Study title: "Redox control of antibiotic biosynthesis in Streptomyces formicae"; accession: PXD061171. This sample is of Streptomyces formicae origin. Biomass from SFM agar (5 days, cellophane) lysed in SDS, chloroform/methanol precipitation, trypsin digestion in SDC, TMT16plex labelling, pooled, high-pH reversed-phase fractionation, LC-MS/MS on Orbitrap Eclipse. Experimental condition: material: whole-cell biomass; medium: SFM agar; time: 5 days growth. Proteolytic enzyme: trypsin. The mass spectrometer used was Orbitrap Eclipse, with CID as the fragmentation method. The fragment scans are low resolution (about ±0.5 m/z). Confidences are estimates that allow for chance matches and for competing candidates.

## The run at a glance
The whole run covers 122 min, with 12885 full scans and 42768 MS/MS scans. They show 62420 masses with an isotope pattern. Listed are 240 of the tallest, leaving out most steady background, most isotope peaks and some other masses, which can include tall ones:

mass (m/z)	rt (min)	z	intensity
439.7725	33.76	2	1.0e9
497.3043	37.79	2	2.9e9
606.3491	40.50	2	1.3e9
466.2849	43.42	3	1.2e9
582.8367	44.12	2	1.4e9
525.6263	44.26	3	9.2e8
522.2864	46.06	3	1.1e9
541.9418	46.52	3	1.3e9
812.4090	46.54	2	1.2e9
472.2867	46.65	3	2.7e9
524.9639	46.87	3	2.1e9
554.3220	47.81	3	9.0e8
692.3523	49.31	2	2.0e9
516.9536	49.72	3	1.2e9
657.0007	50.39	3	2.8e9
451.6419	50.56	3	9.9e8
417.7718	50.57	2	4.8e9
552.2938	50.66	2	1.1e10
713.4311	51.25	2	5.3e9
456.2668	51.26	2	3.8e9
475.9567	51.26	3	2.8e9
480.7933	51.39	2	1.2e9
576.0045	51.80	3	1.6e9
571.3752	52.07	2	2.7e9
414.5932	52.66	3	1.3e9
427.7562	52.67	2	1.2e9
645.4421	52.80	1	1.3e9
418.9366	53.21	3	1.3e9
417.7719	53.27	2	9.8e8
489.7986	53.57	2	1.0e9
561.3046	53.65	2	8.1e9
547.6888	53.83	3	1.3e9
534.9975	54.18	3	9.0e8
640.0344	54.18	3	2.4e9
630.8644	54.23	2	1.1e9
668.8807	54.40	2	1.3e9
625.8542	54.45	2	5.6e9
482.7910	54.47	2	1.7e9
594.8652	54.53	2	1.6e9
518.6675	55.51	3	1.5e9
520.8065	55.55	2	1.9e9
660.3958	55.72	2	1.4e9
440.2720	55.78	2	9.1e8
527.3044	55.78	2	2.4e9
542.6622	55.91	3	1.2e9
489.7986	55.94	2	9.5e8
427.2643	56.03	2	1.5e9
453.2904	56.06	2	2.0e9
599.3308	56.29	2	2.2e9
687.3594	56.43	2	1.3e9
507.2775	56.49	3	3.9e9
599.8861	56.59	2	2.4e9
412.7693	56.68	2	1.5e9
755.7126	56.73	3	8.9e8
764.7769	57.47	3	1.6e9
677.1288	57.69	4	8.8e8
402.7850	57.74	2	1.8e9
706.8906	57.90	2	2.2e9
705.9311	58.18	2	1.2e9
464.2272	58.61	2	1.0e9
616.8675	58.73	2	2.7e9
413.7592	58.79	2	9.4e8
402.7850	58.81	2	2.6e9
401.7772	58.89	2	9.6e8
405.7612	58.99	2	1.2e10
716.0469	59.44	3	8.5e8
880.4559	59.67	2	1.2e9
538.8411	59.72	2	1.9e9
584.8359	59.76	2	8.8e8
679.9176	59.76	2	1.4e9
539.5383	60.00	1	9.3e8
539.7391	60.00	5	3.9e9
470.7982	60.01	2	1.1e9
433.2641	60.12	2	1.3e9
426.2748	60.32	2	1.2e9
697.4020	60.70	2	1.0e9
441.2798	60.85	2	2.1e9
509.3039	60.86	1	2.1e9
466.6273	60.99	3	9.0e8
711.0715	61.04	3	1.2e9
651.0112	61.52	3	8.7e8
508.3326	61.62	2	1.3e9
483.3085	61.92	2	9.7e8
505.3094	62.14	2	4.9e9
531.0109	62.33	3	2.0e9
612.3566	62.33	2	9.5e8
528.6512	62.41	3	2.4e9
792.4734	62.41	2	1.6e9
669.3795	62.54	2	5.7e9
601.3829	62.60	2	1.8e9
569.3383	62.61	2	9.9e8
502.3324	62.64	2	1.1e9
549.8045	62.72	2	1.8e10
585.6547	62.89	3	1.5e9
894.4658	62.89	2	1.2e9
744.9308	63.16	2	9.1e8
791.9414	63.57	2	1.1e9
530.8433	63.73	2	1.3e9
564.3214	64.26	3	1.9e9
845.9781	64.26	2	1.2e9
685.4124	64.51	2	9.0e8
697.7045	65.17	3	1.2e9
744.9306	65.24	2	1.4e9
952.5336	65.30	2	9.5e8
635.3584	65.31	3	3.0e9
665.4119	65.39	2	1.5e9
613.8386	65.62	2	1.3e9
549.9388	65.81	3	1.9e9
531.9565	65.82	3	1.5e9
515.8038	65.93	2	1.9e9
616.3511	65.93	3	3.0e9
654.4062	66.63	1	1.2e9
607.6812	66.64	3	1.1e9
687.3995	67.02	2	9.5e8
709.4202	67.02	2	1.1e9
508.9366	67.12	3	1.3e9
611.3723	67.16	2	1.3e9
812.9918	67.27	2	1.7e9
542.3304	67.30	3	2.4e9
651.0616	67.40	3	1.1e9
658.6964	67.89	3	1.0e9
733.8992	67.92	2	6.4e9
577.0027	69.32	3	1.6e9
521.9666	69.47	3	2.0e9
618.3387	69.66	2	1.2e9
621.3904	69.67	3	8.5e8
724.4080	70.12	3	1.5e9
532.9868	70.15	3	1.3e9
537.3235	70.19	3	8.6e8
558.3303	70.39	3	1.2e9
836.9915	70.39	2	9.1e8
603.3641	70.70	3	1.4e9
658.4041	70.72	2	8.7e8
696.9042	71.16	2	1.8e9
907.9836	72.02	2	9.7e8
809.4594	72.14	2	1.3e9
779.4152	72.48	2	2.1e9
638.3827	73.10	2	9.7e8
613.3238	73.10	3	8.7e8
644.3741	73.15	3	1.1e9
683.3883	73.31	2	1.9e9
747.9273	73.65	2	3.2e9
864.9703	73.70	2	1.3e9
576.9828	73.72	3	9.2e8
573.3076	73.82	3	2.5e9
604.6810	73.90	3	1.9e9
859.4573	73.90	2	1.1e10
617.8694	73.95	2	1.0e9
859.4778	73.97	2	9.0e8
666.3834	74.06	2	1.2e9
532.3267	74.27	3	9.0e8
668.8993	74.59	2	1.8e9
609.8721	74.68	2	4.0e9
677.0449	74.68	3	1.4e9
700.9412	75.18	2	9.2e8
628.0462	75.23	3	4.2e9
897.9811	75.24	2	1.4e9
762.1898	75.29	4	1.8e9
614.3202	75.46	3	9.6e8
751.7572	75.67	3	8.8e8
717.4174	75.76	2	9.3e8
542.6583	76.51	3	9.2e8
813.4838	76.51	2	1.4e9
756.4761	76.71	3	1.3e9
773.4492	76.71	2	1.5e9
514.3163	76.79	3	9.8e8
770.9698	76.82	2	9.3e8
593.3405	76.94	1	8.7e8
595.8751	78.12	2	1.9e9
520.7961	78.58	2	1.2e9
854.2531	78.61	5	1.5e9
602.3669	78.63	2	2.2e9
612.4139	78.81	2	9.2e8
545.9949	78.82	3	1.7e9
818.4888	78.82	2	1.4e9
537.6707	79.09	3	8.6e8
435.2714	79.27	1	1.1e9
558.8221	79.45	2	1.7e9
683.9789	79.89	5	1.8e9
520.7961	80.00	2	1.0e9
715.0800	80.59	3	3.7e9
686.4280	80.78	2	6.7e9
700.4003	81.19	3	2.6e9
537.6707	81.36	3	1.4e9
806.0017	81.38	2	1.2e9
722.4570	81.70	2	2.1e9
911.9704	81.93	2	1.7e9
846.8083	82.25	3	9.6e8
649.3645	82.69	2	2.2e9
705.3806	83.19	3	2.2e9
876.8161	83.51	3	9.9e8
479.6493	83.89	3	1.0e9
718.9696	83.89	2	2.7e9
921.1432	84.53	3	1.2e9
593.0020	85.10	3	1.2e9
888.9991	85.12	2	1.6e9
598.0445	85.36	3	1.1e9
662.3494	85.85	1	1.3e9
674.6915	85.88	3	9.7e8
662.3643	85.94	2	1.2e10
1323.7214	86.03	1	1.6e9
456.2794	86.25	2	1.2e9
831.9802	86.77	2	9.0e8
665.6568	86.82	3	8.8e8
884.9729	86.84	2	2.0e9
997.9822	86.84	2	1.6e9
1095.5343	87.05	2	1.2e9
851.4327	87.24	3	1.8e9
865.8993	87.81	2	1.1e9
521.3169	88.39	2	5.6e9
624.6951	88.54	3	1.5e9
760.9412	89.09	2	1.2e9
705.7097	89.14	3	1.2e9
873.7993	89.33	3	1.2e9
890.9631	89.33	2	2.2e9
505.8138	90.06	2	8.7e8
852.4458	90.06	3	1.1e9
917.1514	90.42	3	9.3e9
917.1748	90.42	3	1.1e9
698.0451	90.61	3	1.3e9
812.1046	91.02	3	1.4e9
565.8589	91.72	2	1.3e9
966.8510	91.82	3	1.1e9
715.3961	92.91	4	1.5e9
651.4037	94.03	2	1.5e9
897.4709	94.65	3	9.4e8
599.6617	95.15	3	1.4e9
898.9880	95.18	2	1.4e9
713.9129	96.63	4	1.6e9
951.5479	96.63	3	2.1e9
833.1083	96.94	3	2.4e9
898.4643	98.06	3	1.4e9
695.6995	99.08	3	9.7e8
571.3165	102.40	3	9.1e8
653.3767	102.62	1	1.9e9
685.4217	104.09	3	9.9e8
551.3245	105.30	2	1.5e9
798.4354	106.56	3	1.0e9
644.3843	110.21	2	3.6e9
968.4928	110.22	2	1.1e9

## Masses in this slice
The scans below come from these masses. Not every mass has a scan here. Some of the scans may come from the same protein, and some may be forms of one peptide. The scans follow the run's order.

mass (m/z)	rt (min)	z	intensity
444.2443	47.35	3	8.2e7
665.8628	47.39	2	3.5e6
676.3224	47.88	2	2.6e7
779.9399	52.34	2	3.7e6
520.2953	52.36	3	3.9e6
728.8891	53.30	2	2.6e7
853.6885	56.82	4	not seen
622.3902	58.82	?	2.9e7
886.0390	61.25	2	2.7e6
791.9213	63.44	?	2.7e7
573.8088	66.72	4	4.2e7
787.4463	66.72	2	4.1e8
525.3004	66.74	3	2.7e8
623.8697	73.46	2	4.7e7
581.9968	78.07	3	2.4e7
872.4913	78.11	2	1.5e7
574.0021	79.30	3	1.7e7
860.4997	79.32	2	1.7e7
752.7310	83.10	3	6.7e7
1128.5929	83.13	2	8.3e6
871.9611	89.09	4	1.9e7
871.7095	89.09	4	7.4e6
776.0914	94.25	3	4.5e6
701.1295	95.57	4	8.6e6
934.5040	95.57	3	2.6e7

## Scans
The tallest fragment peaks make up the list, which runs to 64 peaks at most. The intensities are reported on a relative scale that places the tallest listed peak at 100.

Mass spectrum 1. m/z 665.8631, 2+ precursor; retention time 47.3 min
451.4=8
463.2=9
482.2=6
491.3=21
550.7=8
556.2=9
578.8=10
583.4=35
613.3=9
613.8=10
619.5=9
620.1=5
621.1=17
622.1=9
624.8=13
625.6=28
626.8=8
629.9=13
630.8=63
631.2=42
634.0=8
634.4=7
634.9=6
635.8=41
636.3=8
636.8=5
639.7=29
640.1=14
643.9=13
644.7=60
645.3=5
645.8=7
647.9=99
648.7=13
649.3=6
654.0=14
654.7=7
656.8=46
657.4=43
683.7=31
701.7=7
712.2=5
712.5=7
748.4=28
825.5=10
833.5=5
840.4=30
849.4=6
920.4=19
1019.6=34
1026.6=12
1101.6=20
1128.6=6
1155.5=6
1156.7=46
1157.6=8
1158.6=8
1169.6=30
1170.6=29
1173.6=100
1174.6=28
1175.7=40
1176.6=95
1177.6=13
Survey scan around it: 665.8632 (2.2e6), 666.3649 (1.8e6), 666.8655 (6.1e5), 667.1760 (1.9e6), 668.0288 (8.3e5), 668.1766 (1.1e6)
Assignment: [+304.2071]-WQETAVHR
Chance of being right: 99%
Source protein: Phage integrase family protein (KY5_2584, A0A291Q7M3)
Peaks accounted for: 463.2: a1 | 482.2: y4 | 491.3: b1 | 583.4: y5 | 619.5: b2 | 656.8: precursor-H2O^2+ | 712.5: y6 | 748.4: b3 | 840.4: y7 | 849.4: b4 | 920.4: b5 | 1019.6: b6 | 1128.6: a7 | 1156.7: b7 | 1157.6: b7 isotope

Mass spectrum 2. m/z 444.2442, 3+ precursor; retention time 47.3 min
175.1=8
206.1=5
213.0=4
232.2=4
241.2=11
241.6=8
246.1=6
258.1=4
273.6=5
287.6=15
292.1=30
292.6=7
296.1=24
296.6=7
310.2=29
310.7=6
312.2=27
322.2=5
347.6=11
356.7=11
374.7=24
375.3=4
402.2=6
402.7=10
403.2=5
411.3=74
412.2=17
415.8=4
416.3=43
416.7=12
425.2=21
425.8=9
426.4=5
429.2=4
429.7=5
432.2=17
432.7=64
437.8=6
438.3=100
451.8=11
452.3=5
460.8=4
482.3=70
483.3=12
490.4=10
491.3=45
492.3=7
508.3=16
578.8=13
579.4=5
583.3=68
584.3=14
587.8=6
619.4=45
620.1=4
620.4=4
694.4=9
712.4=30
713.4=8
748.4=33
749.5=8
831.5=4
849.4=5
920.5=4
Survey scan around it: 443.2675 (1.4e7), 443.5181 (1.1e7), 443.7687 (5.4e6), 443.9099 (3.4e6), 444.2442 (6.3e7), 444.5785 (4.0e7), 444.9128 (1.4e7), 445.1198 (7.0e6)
The same neutral mass as scan 1, in a different charge state and at about the same time. Shared peaks include scan 1's b1, b2, b3, b4, b5, y4, y5 and y6.
Assignment: [+304.2071]-WQETAVHR
Chance of being right: 99%
Source protein: Phage integrase family protein (KY5_2584, A0A291Q7M3)
Peaks accounted for: 175.1: y1 | 206.1: y3^2+ | 241.6: y4^2+ | 292.1: y5^2+ | 310.2: b2^2+ | 312.2: y2 | 347.6: y6-H2O^2+ | 356.7: y6^2+ | 374.7: b3^2+ | 411.3: y3 | 412.2: y3 isotope | 416.3: b4-H2O^2+ | 425.2: b4^2+ | 438.3: precursor-H2O^3+ | 451.8: b5-H2O^2+ | 460.8: b5^2+ | 482.3: y4 | 483.3: y4 isotope | 491.3: b1 | 492.3: b1 isotope | 578.8: b7^2+ | 583.3: y5 | 584.3: y5 isotope | 619.4: b2 | 712.4: y6 | 713.4: y6 isotope | 748.4: b3 | 749.5: b3 isotope | 831.5: b4-H2O | 849.4: b4 | 920.5: b5

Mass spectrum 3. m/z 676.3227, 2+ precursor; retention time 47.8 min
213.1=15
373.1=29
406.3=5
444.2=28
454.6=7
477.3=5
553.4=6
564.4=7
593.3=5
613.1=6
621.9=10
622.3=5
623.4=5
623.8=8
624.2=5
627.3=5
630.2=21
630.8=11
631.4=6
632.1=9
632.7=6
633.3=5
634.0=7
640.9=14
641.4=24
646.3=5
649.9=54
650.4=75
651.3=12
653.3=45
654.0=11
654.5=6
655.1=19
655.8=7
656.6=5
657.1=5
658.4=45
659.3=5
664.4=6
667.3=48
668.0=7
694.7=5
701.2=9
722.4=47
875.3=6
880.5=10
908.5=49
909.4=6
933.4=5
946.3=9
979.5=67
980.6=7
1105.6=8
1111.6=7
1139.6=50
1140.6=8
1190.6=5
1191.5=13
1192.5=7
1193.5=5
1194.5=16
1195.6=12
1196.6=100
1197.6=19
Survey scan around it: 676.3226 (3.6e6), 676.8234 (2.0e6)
Assignment: [+304.2071]-TASSAWAC[+57.0215]GH
Chance of being right: 99%
Source protein: Ribulose-phosphate 3-epimerase (rpe, A0A291Q467)
Peaks accounted for: 213.1: y2 | 373.1: y3 | 406.3: b1 | 444.2: y4 | 477.3: b2 | 564.4: b3 | 623.4: a4 | 630.2: y5 | 667.3: precursor-H2O^2+ | 701.2: y6 | 722.4: b5 | 875.3: y8 | 880.5: a6 | 908.5: b6 | 909.4: b6 isotope | 946.3: y9 | 979.5: b7 | 980.6: b7 isotope | 1111.6: a8 | 1139.6: b8 | 1140.6: b8 isotope | 1196.6: b9 | 1197.6: b9 isotope

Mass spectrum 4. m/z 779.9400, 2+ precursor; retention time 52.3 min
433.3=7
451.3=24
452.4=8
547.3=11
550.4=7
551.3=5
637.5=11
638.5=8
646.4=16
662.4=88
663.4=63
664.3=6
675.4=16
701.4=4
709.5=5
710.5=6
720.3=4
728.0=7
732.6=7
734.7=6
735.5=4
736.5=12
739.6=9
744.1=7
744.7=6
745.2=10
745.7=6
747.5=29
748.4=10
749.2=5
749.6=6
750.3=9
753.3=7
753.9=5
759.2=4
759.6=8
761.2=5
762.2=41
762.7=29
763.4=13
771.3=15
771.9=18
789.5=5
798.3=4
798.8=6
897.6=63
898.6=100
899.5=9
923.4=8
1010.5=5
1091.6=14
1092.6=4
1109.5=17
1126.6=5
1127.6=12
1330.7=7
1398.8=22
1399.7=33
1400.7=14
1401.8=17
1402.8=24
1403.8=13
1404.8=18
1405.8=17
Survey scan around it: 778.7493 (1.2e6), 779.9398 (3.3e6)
Assignment: [+304.2071]-QNDPYSVK[+304.2071]
Chance of being right: 99%
Source protein: Multimodular transpeptidase-transglycosylase (KY5_4042c, A0A291QB82)
Peaks accounted for: 451.3: y1 | 452.4: y1 isotope | 547.3: b2 | 550.4: y2 | 637.5: y3 | 662.4: b3 | 759.6: b4 | 897.6: y5 | 1091.6: b7-NH3 | 1092.6: b7-NH3 isotope | 1109.5: y7-NH3 | 1126.6: y7

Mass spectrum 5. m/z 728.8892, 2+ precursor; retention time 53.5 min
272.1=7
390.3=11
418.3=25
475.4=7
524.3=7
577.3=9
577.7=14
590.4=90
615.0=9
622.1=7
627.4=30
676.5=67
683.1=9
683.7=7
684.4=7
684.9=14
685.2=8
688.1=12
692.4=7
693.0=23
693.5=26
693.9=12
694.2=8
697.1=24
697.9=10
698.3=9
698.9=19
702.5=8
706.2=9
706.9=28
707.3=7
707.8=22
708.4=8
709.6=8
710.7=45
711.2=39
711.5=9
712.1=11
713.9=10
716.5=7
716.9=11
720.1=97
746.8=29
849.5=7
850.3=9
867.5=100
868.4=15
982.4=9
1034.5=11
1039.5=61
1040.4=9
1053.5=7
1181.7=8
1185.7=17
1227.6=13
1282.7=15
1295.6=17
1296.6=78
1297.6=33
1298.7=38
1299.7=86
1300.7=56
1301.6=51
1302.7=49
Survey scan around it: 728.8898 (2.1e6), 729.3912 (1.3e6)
Assignment: [+304.2071]-LGDQSQTFTR
Chance of being right: 99%
Source protein: Multimodular transpeptidase-transglycosylase (KY5_4042c, A0A291QB82)
Peaks accounted for: 390.3: a1 | 418.3: b1 | 475.4: b2 | 524.3: y4 | 590.4: b3 | 720.1: precursor-H2O^2+ | 849.5: y7-H2O | 850.3: y7-NH3 | 867.5: y7 | 868.4: y7 isotope | 982.4: y8 | 1034.5: b7 | 1039.5: y9 | 1040.4: y9 isotope | 1181.7: b8 | 1282.7: b9

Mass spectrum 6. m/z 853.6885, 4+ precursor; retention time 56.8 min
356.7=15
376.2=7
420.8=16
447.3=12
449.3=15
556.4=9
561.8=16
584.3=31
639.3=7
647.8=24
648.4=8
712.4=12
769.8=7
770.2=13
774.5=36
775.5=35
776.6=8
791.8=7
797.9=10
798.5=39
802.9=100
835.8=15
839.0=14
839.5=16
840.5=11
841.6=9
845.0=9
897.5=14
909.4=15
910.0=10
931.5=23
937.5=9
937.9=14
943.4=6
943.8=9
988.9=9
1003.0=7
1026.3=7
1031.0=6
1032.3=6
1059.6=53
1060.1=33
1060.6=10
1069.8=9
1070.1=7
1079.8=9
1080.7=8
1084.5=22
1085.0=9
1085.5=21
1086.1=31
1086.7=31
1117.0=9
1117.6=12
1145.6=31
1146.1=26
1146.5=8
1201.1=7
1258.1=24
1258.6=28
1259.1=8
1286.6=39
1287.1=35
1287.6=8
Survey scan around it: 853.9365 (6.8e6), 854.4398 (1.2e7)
Assignment: [+304.2071]-AAHQQGPQGDGGGEGGERPK[+304.2071]PAASGSTLW
Chance of being right: 99%
Source protein: Antibiotic biosynthesis monooxygenase (KY5_2409, A0A291Q7H1)
Peaks accounted for: 356.7: b4^2+ | 376.2: b1 | 420.8: b5^2+ | 447.3: b2 | 449.3: b6^2+ | 556.4: a3 | 561.8: b8^2+ | 584.3: b3 | 647.8: b10^2+ | 712.4: b4 | 797.9: b14^2+ | 897.5: b6 | 909.4: y15^2+ | 943.8: y26^3+ | 1003.0: y17^2+ | 1031.0: y18^2+ | 1032.3: b27^3+ | 1059.6: y19^2+ | 1070.1: b28^3+ | 1117.0: y20^2+ | 1145.6: y21^2+ | 1258.6: y23^2+ | 1286.6: y24^2+

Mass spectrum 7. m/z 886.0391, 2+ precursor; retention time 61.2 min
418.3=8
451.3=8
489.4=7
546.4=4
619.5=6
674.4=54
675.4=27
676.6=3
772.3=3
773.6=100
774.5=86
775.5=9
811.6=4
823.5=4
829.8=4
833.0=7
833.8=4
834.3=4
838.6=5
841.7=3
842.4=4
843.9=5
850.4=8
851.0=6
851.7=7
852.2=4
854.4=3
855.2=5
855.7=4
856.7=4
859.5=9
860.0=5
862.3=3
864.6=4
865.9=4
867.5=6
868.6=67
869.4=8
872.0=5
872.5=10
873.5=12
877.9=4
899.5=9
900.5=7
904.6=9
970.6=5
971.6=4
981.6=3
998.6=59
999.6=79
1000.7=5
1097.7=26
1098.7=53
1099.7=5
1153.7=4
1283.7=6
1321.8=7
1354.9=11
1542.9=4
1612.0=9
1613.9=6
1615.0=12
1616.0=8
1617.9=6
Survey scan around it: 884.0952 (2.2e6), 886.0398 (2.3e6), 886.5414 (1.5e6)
Assignment: [+304.2071]-LAGQPQVPGPAK[+304.2071]
Chance of being right: 99%
Source protein: CHAD domain-containing protein (KY5_3807, A0A291QBJ0)
Peaks accounted for: 418.3: b1 | 451.3: y1 | 489.4: b2 | 546.4: b3 | 619.5: y3 | 674.4: b4 | 675.4: b4 isotope | 773.6: y5 | 872.5: y6 | 899.5: b6 | 970.6: a7 | 981.6: b7-NH3 | 998.6: b7 | 1097.7: y8

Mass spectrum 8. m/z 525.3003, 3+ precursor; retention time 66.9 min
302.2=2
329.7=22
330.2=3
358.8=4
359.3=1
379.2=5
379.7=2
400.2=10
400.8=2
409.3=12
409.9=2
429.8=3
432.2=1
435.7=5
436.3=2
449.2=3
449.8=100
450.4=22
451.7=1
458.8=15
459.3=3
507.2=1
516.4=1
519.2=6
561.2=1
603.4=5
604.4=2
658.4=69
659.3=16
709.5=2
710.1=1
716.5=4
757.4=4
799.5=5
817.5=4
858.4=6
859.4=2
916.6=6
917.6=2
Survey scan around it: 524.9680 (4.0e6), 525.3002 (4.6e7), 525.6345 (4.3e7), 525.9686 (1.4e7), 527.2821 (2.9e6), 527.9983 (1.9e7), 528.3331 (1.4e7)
Assignment: [+304.2071]-INALTVPEEQR
Chance of being right: 99%
Source protein: Antibiotic biosynthesis monooxygenase (KY5_2409, A0A291Q7H1)
Peaks accounted for: 329.7: y5^2+ | 379.2: y6^2+ | 400.2: b5-H2O^2+ | 409.3: b5^2+ | 429.8: y7^2+ | 449.8: b6-H2O^2+ | 458.8: b6^2+ | 603.4: b3 | 604.4: b3 isotope | 658.4: y5 | 659.3: y5 isotope | 716.5: b4 | 757.4: y6 | 799.5: b5-H2O | 817.5: b5 | 858.4: y7 | 859.4: y7 isotope | 916.6: b6 | 917.6: b6 isotope

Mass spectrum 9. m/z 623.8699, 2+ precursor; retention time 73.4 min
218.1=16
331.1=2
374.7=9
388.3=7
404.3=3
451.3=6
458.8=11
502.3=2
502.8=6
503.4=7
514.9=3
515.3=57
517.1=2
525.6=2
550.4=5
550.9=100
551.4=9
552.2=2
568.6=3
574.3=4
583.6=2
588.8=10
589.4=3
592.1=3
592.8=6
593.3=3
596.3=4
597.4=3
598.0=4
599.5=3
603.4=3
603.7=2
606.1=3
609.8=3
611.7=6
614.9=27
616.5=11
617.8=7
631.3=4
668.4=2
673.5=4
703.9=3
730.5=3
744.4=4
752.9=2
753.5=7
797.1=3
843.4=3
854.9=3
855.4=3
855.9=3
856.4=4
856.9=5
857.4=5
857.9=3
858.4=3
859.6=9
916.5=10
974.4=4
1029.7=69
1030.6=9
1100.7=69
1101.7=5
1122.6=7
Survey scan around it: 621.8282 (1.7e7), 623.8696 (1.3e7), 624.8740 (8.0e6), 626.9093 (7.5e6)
Assignment: [+304.2071]-VVLGGEGLAQ
Chance of being right: 99%
Source protein: Iron utilization protein (KY5_1423, A0A291Q3Y7)
Peaks accounted for: 218.1: y2 | 388.3: y4 | 404.3: b1 | 503.4: b2 | 574.3: y6 | 614.9: precursor-H2O^2+ | 616.5: b3 | 631.3: y7 | 673.5: b4 | 730.5: b5 | 744.4: y8 | 859.6: b6 | 916.5: b7 | 1029.7: b8 | 1030.6: b8 isotope | 1100.7: b9 | 1101.7: b9 isotope

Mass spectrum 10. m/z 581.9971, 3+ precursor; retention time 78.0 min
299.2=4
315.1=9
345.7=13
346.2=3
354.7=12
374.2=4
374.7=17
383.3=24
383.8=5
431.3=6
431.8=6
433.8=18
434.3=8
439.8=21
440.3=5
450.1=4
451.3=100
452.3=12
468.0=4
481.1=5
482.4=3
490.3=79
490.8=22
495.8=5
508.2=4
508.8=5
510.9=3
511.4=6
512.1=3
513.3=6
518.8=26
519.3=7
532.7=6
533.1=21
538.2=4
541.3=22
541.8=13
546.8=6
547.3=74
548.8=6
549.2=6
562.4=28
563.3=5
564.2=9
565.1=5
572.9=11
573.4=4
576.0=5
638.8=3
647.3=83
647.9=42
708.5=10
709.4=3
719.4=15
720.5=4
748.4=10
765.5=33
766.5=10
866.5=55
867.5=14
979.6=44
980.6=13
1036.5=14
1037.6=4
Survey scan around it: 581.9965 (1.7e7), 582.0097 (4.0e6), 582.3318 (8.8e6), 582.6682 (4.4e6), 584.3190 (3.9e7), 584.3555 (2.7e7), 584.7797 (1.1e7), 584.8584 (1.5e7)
Assignment: [+304.2071]-DLGEFIGQEK[+304.2071]
Chance of being right: 99%
Source protein: Holliday junction branch migration complex subunit RuvB (ruvB, A0A291Q3I0)
Peaks accounted for: 354.7: y3^2+ | 383.3: y4^2+ | 433.8: b5^2+ | 439.8: y5^2+ | 451.3: y1 | 452.3: y1 isotope | 490.3: b6^2+ | 513.3: y6^2+ | 518.8: b7^2+ | 562.4: a3 or y2-H2O | 647.3: b9^2+ | 708.5: y3 | 709.4: y3 isotope | 719.4: b4 | 720.5: b4 isotope | 748.4: y4-NH3 | 765.5: y4 | 766.5: y4 isotope | 866.5: b5 | 867.5: b5 isotope | 979.6: b6 | 980.6: b6 isotope | 1036.5: b7 | 1037.6: b7 isotope

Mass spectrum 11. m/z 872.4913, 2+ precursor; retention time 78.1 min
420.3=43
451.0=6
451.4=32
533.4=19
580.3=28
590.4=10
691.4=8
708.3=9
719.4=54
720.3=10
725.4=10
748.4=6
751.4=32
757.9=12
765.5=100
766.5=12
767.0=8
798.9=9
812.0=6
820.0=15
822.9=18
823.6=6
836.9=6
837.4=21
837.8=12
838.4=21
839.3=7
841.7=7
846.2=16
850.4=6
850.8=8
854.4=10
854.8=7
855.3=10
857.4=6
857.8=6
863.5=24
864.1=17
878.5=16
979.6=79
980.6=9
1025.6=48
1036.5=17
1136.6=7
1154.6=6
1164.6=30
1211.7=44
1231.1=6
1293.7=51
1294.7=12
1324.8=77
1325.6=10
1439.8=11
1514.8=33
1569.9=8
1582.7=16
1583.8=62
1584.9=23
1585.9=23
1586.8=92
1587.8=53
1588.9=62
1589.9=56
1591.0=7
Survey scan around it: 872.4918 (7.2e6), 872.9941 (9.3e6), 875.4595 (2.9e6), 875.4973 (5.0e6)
Same neutral mass as scan 10, at another charge and at about the same time. Recurring here: that scan's b4, b6, b7, y1, y3 and y4.
Assignment: [+304.2071]-DLGEFIGQEK[+304.2071]
Chance of being right: 99%
Source protein: Holliday junction branch migration complex subunit RuvB (ruvB, A0A291Q3I0)
Peaks accounted for: 420.3: b1 | 451.4: y1 | 533.4: b2 | 580.3: y2 | 590.4: b3 | 708.3: y3 | 719.4: b4 | 720.3: b4 isotope | 748.4: y4-NH3 | 765.5: y4 | 766.5: y4 isotope | 863.5: precursor-H2O^2+ | 878.5: y5 | 979.6: b6 | 980.6: b6 isotope | 1025.6: y6 | 1036.5: b7 | 1154.6: y7 | 1164.6: b8 | 1211.7: y8 | 1293.7: b9 | 1294.7: b9 isotope | 1324.8: y9 | 1325.6: y9 isotope

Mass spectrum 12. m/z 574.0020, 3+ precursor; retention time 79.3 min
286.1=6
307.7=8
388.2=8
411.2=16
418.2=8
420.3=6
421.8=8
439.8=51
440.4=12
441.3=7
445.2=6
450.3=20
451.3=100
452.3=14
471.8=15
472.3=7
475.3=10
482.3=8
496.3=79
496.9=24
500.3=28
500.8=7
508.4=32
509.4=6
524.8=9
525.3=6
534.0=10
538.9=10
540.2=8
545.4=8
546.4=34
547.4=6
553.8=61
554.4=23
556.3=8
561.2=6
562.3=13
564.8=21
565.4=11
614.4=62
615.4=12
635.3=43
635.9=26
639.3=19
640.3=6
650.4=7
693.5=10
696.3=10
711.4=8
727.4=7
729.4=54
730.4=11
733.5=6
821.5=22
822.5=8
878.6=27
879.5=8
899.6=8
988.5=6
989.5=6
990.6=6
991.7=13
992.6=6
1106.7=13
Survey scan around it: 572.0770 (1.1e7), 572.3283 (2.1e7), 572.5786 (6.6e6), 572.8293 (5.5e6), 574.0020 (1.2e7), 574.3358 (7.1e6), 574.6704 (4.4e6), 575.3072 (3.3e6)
Assignment: [+304.2071]-IQFQGLDYK[+304.2071]
Chance of being right: 99%
Source protein: Oligopeptide ABC transporter, periplasmic oligopeptide-binding protein OppA (KY5_0067, A0A291Q0Q4)
Peaks accounted for: 307.7: y2^2+ | 411.2: b4^2+ | 418.2: b1 | 421.8: y4^2+ | 439.8: b5^2+ | 450.3: y5^2+ | 451.3: y1 | 452.3: y1 isotope | 496.3: b6^2+ | 546.4: b2 | 547.4: b2 isotope | 553.8: b7^2+ | 614.4: y2 | 615.4: y2 isotope | 635.3: b8^2+ | 693.5: b3 | 711.4: y3-H2O | 729.4: y3 | 730.4: y3 isotope | 821.5: b4 | 822.5: b4 isotope | 878.6: b5 | 879.5: b5 isotope | 899.6: y5 | 991.7: b6 | 992.6: b6 isotope | 1106.7: b7

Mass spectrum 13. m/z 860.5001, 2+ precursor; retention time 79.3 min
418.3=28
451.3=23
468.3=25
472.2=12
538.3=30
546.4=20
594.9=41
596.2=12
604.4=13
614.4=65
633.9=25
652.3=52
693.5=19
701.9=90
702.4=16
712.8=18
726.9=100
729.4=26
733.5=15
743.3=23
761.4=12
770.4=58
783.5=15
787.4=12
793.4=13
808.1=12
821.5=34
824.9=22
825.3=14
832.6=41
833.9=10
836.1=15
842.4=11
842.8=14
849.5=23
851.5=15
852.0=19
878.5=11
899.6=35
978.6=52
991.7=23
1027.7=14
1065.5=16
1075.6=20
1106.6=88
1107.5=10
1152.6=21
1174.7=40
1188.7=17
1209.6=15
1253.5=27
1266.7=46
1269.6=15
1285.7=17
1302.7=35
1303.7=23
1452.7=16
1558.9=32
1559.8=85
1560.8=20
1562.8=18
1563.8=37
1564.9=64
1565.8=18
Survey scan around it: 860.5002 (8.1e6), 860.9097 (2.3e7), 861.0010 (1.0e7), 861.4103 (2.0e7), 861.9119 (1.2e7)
Same neutral mass as scan 12, in a different charge state and at about the same time. The peaks in common include that scan's b4, b5, b6, b7, y1, y2, y3 and y5.
Assignment: [+304.2071]-IQFQGLDYK[+304.2071]
Chance of being right: 99%
Source protein: Oligopeptide ABC transporter, periplasmic oligopeptide-binding protein OppA (KY5_0067, A0A291Q0Q4)
Peaks accounted for: 418.3: b1 | 451.3: y1 | 546.4: b2 | 614.4: y2 | 652.3: y8^2+ | 693.5: b3 | 729.4: y3 | 821.5: b4 | 842.4: y4 | 851.5: precursor-H2O^2+ | 878.5: b5 | 899.6: y5 | 991.7: b6 | 1027.7: y6 | 1106.6: b7 | 1107.5: b7 isotope | 1174.7: y7 | 1269.6: b8 | 1285.7: y8-NH3 | 1302.7: y8 | 1303.7: y8 isotope

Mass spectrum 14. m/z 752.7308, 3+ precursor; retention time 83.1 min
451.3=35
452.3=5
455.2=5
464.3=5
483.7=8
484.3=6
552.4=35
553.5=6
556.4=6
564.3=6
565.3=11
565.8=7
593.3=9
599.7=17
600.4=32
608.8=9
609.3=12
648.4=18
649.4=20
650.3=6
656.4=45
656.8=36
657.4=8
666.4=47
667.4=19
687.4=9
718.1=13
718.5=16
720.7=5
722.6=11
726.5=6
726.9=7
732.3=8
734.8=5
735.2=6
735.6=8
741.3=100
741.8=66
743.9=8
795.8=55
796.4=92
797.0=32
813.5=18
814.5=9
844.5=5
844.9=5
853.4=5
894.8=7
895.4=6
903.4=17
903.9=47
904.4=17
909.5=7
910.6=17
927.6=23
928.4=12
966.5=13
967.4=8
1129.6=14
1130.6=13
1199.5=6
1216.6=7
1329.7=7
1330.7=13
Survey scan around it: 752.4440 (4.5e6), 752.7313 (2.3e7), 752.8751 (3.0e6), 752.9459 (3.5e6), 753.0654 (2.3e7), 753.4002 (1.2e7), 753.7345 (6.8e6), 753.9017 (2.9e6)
Assignment: [+304.2071]-SGGSPFEYSLNFNTK[+304.2071]
Chance of being right: 99%
Source protein: Oligopeptide ABC transporter, periplasmic oligopeptide-binding protein OppA (KY5_0067, A0A291Q0Q4)
Peaks accounted for: 451.3: y1 | 452.3: y1 isotope | 464.3: y5^2+ | 483.7: b7^2+ | 552.4: y2 | 553.5: y2 isotope | 564.3: y7^2+ | 565.3: b8^2+ | 593.3: b4 | 599.7: b9-H2O^2+ | 608.8: b9^2+ | 648.4: y3-H2O | 649.4: y3-NH3 | 650.3: y3-NH3 isotope | 656.4: b10-H2O^2+ | 666.4: y3 | 667.4: y3 isotope | 722.6: b11^2+ | 796.4: b12^2+ | 813.5: y4 | 814.5: y4 isotope | 903.9: b14^2+ | 909.5: y5-H2O | 910.6: y5-NH3 | 927.6: y5 | 928.4: y5 isotope | 966.5: b7 | 967.4: b7 isotope | 1129.6: b8 | 1216.6: b9 | 1329.7: b10

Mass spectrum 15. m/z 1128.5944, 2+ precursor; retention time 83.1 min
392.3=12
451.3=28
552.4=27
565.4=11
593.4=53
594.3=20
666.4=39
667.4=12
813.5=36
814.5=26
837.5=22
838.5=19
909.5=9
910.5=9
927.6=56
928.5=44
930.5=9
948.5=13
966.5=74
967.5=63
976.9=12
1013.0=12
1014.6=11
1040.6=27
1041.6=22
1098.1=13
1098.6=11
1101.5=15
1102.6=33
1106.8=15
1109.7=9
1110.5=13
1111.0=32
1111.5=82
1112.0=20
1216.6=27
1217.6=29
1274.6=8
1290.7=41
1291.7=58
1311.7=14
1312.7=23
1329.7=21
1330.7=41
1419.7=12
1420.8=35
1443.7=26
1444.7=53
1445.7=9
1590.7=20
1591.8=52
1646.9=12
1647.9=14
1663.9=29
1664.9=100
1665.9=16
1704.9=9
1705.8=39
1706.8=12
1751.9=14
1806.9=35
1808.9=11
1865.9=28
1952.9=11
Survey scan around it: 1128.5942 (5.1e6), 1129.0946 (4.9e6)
The same neutral mass as scan 14, at another charge and at about the same time. Shared peaks include scan 14's b7, b9, b10, y1, y2, y3, y4 and y5.
Assignment: [+304.2071]-SGGSPFEYSLNFNTK[+304.2071]
Chance of being right: 99%
Source protein: Oligopeptide ABC transporter, periplasmic oligopeptide-binding protein OppA (KY5_0067, A0A291Q0Q4)
Peaks accounted for: 392.3: b1 | 451.3: y1 | 552.4: y2 | 565.4: a4 | 593.4: b4 | 594.3: b4 isotope | 666.4: y3 | 667.4: y3 isotope | 813.5: y4 | 837.5: b6 | 909.5: y5-H2O | 910.5: y5-NH3 | 927.6: y5 | 948.5: b7-H2O | 966.5: b7 | 1040.6: y6 | 1041.6: y6 isotope | 1109.7: y7-H2O | 1111.5: b8-H2O | 1216.6: b9 | 1290.7: y8 | 1311.7: b10-H2O | 1329.7: b10 | 1419.7: y9 | 1443.7: b11 | 1590.7: b12 | 1646.9: y11-NH3 | 1647.9: y11-NH3 isotope | 1663.9: y11 | 1704.9: b13

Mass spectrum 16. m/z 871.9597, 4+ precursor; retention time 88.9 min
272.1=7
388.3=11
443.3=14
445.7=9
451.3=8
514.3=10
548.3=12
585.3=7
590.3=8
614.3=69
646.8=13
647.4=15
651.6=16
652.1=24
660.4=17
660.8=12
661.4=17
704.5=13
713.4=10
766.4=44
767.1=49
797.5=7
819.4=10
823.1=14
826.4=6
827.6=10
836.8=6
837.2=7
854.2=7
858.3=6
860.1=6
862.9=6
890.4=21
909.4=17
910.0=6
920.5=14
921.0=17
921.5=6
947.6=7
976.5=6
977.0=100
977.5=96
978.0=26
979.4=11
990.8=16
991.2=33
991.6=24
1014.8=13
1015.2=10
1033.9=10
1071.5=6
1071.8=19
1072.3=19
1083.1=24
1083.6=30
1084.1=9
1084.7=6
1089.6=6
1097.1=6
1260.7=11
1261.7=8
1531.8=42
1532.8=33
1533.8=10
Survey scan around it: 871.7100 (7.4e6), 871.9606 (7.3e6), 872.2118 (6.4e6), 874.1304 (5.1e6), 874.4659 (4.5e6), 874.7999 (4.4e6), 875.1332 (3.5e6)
Assignment: [+304.2071]-AEAAGWC[+57.0215]EIDK[+304.2071]IPDPPAEVLQAAGNPR at M+1
Chance of being right: 99%
Source protein: Uncharacterized protein (KY5_4650c, A0A291QDM6)
Peaks accounted for: 272.1: y2 | 443.3: y4 | 445.7: b6^2+ | 514.3: y5 | 548.3: a3 | 585.3: y6 | 590.3: b8^2+ | 647.4: b4 | 660.4: y13^2+ | 704.5: b5 | 713.4: y7 | 766.4: y15^2+ | 823.1: y16^2+ | 826.4: y8 | 890.4: b6 | 921.0: b11^2+ | 977.0: b12^2+ | 1083.6: b14^2+ | 1097.1: y18^2+ | 1531.8: y15 | 1532.8: y15 isotope

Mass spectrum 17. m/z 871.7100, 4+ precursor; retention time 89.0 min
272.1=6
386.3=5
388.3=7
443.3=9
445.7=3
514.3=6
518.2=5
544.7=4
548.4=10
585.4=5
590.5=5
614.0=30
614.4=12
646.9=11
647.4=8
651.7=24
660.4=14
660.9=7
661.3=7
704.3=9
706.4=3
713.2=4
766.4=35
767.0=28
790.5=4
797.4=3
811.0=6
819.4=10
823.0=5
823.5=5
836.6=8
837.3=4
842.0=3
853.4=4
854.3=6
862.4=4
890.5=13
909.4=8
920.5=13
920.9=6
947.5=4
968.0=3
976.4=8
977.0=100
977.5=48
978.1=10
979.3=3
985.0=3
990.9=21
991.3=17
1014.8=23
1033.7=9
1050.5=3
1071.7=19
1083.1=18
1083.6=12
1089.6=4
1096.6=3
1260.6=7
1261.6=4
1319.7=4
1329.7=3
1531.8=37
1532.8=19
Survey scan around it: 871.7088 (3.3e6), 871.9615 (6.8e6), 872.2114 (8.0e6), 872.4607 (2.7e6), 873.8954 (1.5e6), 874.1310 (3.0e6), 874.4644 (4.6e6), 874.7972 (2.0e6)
Assignment: [+304.2071]-AEAAGWC[+57.0215]EIDK[+304.2071]IPDPPAEVLQAAGNPR
Chance of being right: 99%
Source protein: Uncharacterized protein (KY5_4650c, A0A291QDM6)
Peaks accounted for: 272.1: y2 | 386.3: y3 | 443.3: y4 | 514.3: y5 | 548.4: a3 | 585.4: y6 | 646.9: b9^2+ | 647.4: b4 | 660.4: y13^2+ | 704.3: b5 | 713.2: y7 | 766.4: y15^2+ | 823.0: y16^2+ | 890.5: b6 | 920.5: b11^2+ | 977.0: b12^2+ | 1050.5: b7 | 1083.1: b14^2+ | 1096.6: y18^2+ | 1319.7: y13 | 1329.7: b19^2+ | 1531.8: y15 | 1532.8: y15 isotope

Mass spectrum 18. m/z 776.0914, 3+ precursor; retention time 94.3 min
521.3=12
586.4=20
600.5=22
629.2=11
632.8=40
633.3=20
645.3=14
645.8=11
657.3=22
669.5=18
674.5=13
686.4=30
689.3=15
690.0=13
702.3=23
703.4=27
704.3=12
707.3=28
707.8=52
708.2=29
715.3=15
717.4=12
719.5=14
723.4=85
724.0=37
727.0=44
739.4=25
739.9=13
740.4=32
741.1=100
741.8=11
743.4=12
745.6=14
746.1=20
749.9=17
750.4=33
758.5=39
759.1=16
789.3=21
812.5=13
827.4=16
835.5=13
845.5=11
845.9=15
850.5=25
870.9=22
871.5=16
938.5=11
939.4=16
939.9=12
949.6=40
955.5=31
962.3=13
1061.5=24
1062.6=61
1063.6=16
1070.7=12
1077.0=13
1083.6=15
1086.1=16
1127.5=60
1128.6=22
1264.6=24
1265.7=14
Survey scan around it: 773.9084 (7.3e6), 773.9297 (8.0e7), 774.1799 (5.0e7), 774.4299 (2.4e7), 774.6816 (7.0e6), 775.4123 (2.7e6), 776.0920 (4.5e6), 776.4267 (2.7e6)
Assignment: [+304.2071]-LAVDFVIHGDQGLAGPWAR
Chance of being right: 99%
Source protein: Iron utilization protein (KY5_1423, A0A291Q3Y7)
Peaks accounted for: 586.4: y5 | 600.5: b8^2+ | 632.8: y12^2+ | 657.3: y6 | 686.4: b10^2+ | 689.3: y13^2+ | 703.4: b4 | 704.3: b4 isotope | 739.4: y14^2+ | 750.4: b11^2+ | 812.5: y15^2+ | 827.4: y8 | 835.5: b13^2+ | 850.5: b5 | 870.9: b14^2+ | 949.6: b6 | 955.5: y9 | 1062.6: b7 | 1063.6: b7 isotope | 1077.0: b18^2+ | 1127.5: y11 | 1128.6: y11 isotope | 1264.6: y12 | 1265.7: y12 isotope

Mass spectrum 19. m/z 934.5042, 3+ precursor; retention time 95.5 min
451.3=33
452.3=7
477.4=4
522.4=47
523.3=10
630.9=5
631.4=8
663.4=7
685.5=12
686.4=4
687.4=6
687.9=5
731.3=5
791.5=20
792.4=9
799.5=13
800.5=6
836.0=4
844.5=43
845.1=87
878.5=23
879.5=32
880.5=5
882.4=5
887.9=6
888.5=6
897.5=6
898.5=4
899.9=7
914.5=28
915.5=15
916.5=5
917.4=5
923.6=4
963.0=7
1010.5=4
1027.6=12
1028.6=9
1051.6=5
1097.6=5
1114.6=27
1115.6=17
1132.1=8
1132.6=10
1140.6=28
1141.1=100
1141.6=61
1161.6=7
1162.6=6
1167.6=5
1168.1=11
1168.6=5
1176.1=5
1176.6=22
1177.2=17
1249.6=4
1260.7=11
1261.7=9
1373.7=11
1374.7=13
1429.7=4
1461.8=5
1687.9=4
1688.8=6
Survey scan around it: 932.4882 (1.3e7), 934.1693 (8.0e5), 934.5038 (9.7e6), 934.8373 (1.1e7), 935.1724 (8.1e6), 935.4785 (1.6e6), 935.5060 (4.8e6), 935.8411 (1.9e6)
Assignment: [+304.2071]-TAWQSPGEVLSNLSLDNYAK[+304.2071]
Chance of being right: 99%
Source protein: Maltose/maltodextrin ABC transporter, permease protein MalG (KY5_2225, A0A291Q6X4)
Peaks accounted for: 451.3: y1 | 452.3: y1 isotope | 477.4: b2 | 522.4: y2 | 523.3: y2 isotope | 663.4: b3 | 685.5: y3 | 686.4: y3 isotope | 687.4: b10^2+ | 791.5: b4 | 792.4: b4 isotope | 799.5: y4 | 800.5: y4 isotope | 844.5: b13^2+ | 878.5: b5 | 887.9: b14^2+ | 897.5: y5-NH3 | 898.5: y5-NH3 isotope | 914.5: y5 | 915.5: y5 isotope | 963.0: y15^2+ | 1010.5: y6-NH3 | 1027.6: y6 | 1028.6: y6 isotope | 1097.6: y7-NH3 | 1114.6: y7 | 1115.6: y7 isotope | 1141.1: b18^2+ | 1161.6: b8 | 1162.6: b8 isotope | 1176.6: b19^2+ | 1260.7: b9 | 1261.7: b9 isotope | 1373.7: b10 | 1687.9: b13 | 1688.8: b13 isotope

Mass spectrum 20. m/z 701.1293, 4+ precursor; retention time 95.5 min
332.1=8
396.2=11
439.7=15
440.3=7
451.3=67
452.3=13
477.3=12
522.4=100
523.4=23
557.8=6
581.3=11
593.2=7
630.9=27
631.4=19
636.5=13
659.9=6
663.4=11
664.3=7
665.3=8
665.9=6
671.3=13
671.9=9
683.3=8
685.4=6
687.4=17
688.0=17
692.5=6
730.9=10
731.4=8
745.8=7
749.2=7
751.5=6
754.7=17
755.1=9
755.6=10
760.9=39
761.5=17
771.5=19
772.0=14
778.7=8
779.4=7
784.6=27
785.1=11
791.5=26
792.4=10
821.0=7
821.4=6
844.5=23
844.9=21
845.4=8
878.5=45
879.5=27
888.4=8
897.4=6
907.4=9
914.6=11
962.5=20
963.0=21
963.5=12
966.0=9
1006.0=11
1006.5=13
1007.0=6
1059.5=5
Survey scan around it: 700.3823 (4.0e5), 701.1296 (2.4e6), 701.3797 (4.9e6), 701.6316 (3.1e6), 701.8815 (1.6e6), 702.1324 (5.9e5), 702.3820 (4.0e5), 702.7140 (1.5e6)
The same neutral mass as scan 19, in a different charge state and at about the same time. The peaks in common include scan 19's b5, b10^2+, b13^2+, y1, y2, y3, y5 and y15^2+.
Assignment: [+304.2071]-TAWQSPGEVLSNLSLDNYAK[+304.2071]
Chance of being right: 99%
Source protein: Maltose/maltodextrin ABC transporter, permease protein MalG (KY5_2225, A0A291Q6X4)
Peaks accounted for: 451.3: y1 | 452.3: y1 isotope | 477.3: b2 | 522.4: y2 | 523.4: y2 isotope | 557.8: y7^2+ | 663.4: b3 | 685.4: y3 | 687.4: b10^2+ | 730.9: b11^2+ | 771.5: y11^2+ | 791.5: b4 | 792.4: b4 isotope | 821.0: y12^2+ | 844.5: b13^2+ | 878.5: b5 | 879.5: b5 isotope | 897.4: y5-NH3 | 914.6: y5 | 963.0: y15^2+ | 1006.5: y16^2+

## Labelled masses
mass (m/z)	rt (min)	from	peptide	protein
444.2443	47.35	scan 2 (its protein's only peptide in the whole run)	[+304.2071]-WQETAVHR	Phage integrase family protein (A0A291Q7M3) (rests on one peptide)
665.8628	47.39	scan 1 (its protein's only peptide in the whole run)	[+304.2071]-WQETAVHR	Phage integrase family protein (A0A291Q7M3) (rests on one peptide)
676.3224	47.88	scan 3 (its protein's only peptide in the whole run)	[+304.2071]-TASSAWAC[+57.0215]GH	rpe (rests on one peptide)
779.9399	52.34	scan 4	[+304.2071]-QNDPYSVK[+304.2071]	Multimodular transpeptidase-transglycosylase (A0A291QB82)
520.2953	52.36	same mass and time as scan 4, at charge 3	[+304.2071]-QNDPYSVK[+304.2071]	Multimodular transpeptidase-transglycosylase (A0A291QB82)
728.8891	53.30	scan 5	[+304.2071]-LGDQSQTFTR	Multimodular transpeptidase-transglycosylase (A0A291QB82)
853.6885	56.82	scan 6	[+304.2071]-AAHQQGPQGDGGGEGGERPK[+304.2071]PAASGSTLW	Antibiotic biosynthesis monooxygenase (A0A291Q7H1)
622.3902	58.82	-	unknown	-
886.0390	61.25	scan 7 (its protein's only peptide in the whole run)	[+304.2071]-LAGQPQVPGPAK[+304.2071]	CHAD domain-containing protein (A0A291QBJ0) (rests on one peptide)
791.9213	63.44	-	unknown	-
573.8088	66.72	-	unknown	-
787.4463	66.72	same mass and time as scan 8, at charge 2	[+304.2071]-INALTVPEEQR	Antibiotic biosynthesis monooxygenase (A0A291Q7H1)
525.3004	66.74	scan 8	[+304.2071]-INALTVPEEQR	Antibiotic biosynthesis monooxygenase (A0A291Q7H1)
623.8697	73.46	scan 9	[+304.2071]-VVLGGEGLAQ	Iron utilization protein (A0A291Q3Y7)
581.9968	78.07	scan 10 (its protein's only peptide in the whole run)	[+304.2071]-DLGEFIGQEK[+304.2071]	ruvB (rests on one peptide)
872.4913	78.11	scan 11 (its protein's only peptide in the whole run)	[+304.2071]-DLGEFIGQEK[+304.2071]	ruvB (rests on one peptide)
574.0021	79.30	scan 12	[+304.2071]-IQFQGLDYK[+304.2071]	Oligopeptide ABC transporter, periplasmic oligopeptide-binding protein OppA (A0A291Q0Q4)
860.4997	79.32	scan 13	[+304.2071]-IQFQGLDYK[+304.2071]	Oligopeptide ABC transporter, periplasmic oligopeptide-binding protein OppA (A0A291Q0Q4)
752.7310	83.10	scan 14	[+304.2071]-SGGSPFEYSLNFNTK[+304.2071]	Oligopeptide ABC transporter, periplasmic oligopeptide-binding protein OppA (A0A291Q0Q4)
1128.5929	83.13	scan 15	[+304.2071]-SGGSPFEYSLNFNTK[+304.2071]	Oligopeptide ABC transporter, periplasmic oligopeptide-binding protein OppA (A0A291Q0Q4)
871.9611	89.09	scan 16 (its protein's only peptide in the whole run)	[+304.2071]-AEAAGWC[+57.0215]EIDK[+304.2071]IPDPPAEVLQAAGNPR at M+1	Uncharacterized protein (A0A291QDM6) (rests on one peptide)
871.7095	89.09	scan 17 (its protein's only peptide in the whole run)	[+304.2071]-AEAAGWC[+57.0215]EIDK[+304.2071]IPDPPAEVLQAAGNPR	Uncharacterized protein (A0A291QDM6) (rests on one peptide)
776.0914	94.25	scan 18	[+304.2071]-LAVDFVIHGDQGLAGPWAR	Iron utilization protein (A0A291Q3Y7)
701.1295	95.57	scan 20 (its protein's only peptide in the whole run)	[+304.2071]-TAWQSPGEVLSNLSLDNYAK[+304.2071]	Maltose/maltodextrin ABC transporter, permease protein MalG (A0A291Q6X4) (rests on one peptide)
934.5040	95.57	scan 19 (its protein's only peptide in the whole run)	[+304.2071]-TAWQSPGEVLSNLSLDNYAK[+304.2071]	Maltose/maltodextrin ABC transporter, permease protein MalG (A0A291Q6X4) (rests on one peptide)

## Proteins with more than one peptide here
- Scans 4 and 5: 2 peptides of Multimodular transpeptidase-transglycosylase (KY5_4042c, A0A291QB82). These scans cover residues 262-271 and 664-671 of its 915 residues.
- Scans 6 and 8: 2 peptides of Antibiotic biosynthesis monooxygenase (KY5_2409, A0A291Q7H1). These scans cover residues 6-16 and 73-101 of its 113 residues.
- Scans 9 and 18: 2 peptides of Iron utilization protein (KY5_1423, A0A291Q3Y7). These scans cover residues 30-39 and 97-115 of its 278 residues.
- Scans 12, 13, 14 and 15: 2 peptides of Oligopeptide ABC transporter, periplasmic oligopeptide-binding protein OppA (KY5_0067, A0A291Q0Q4). These scans cover residues 301-315 and 340-348 of its 560 residues.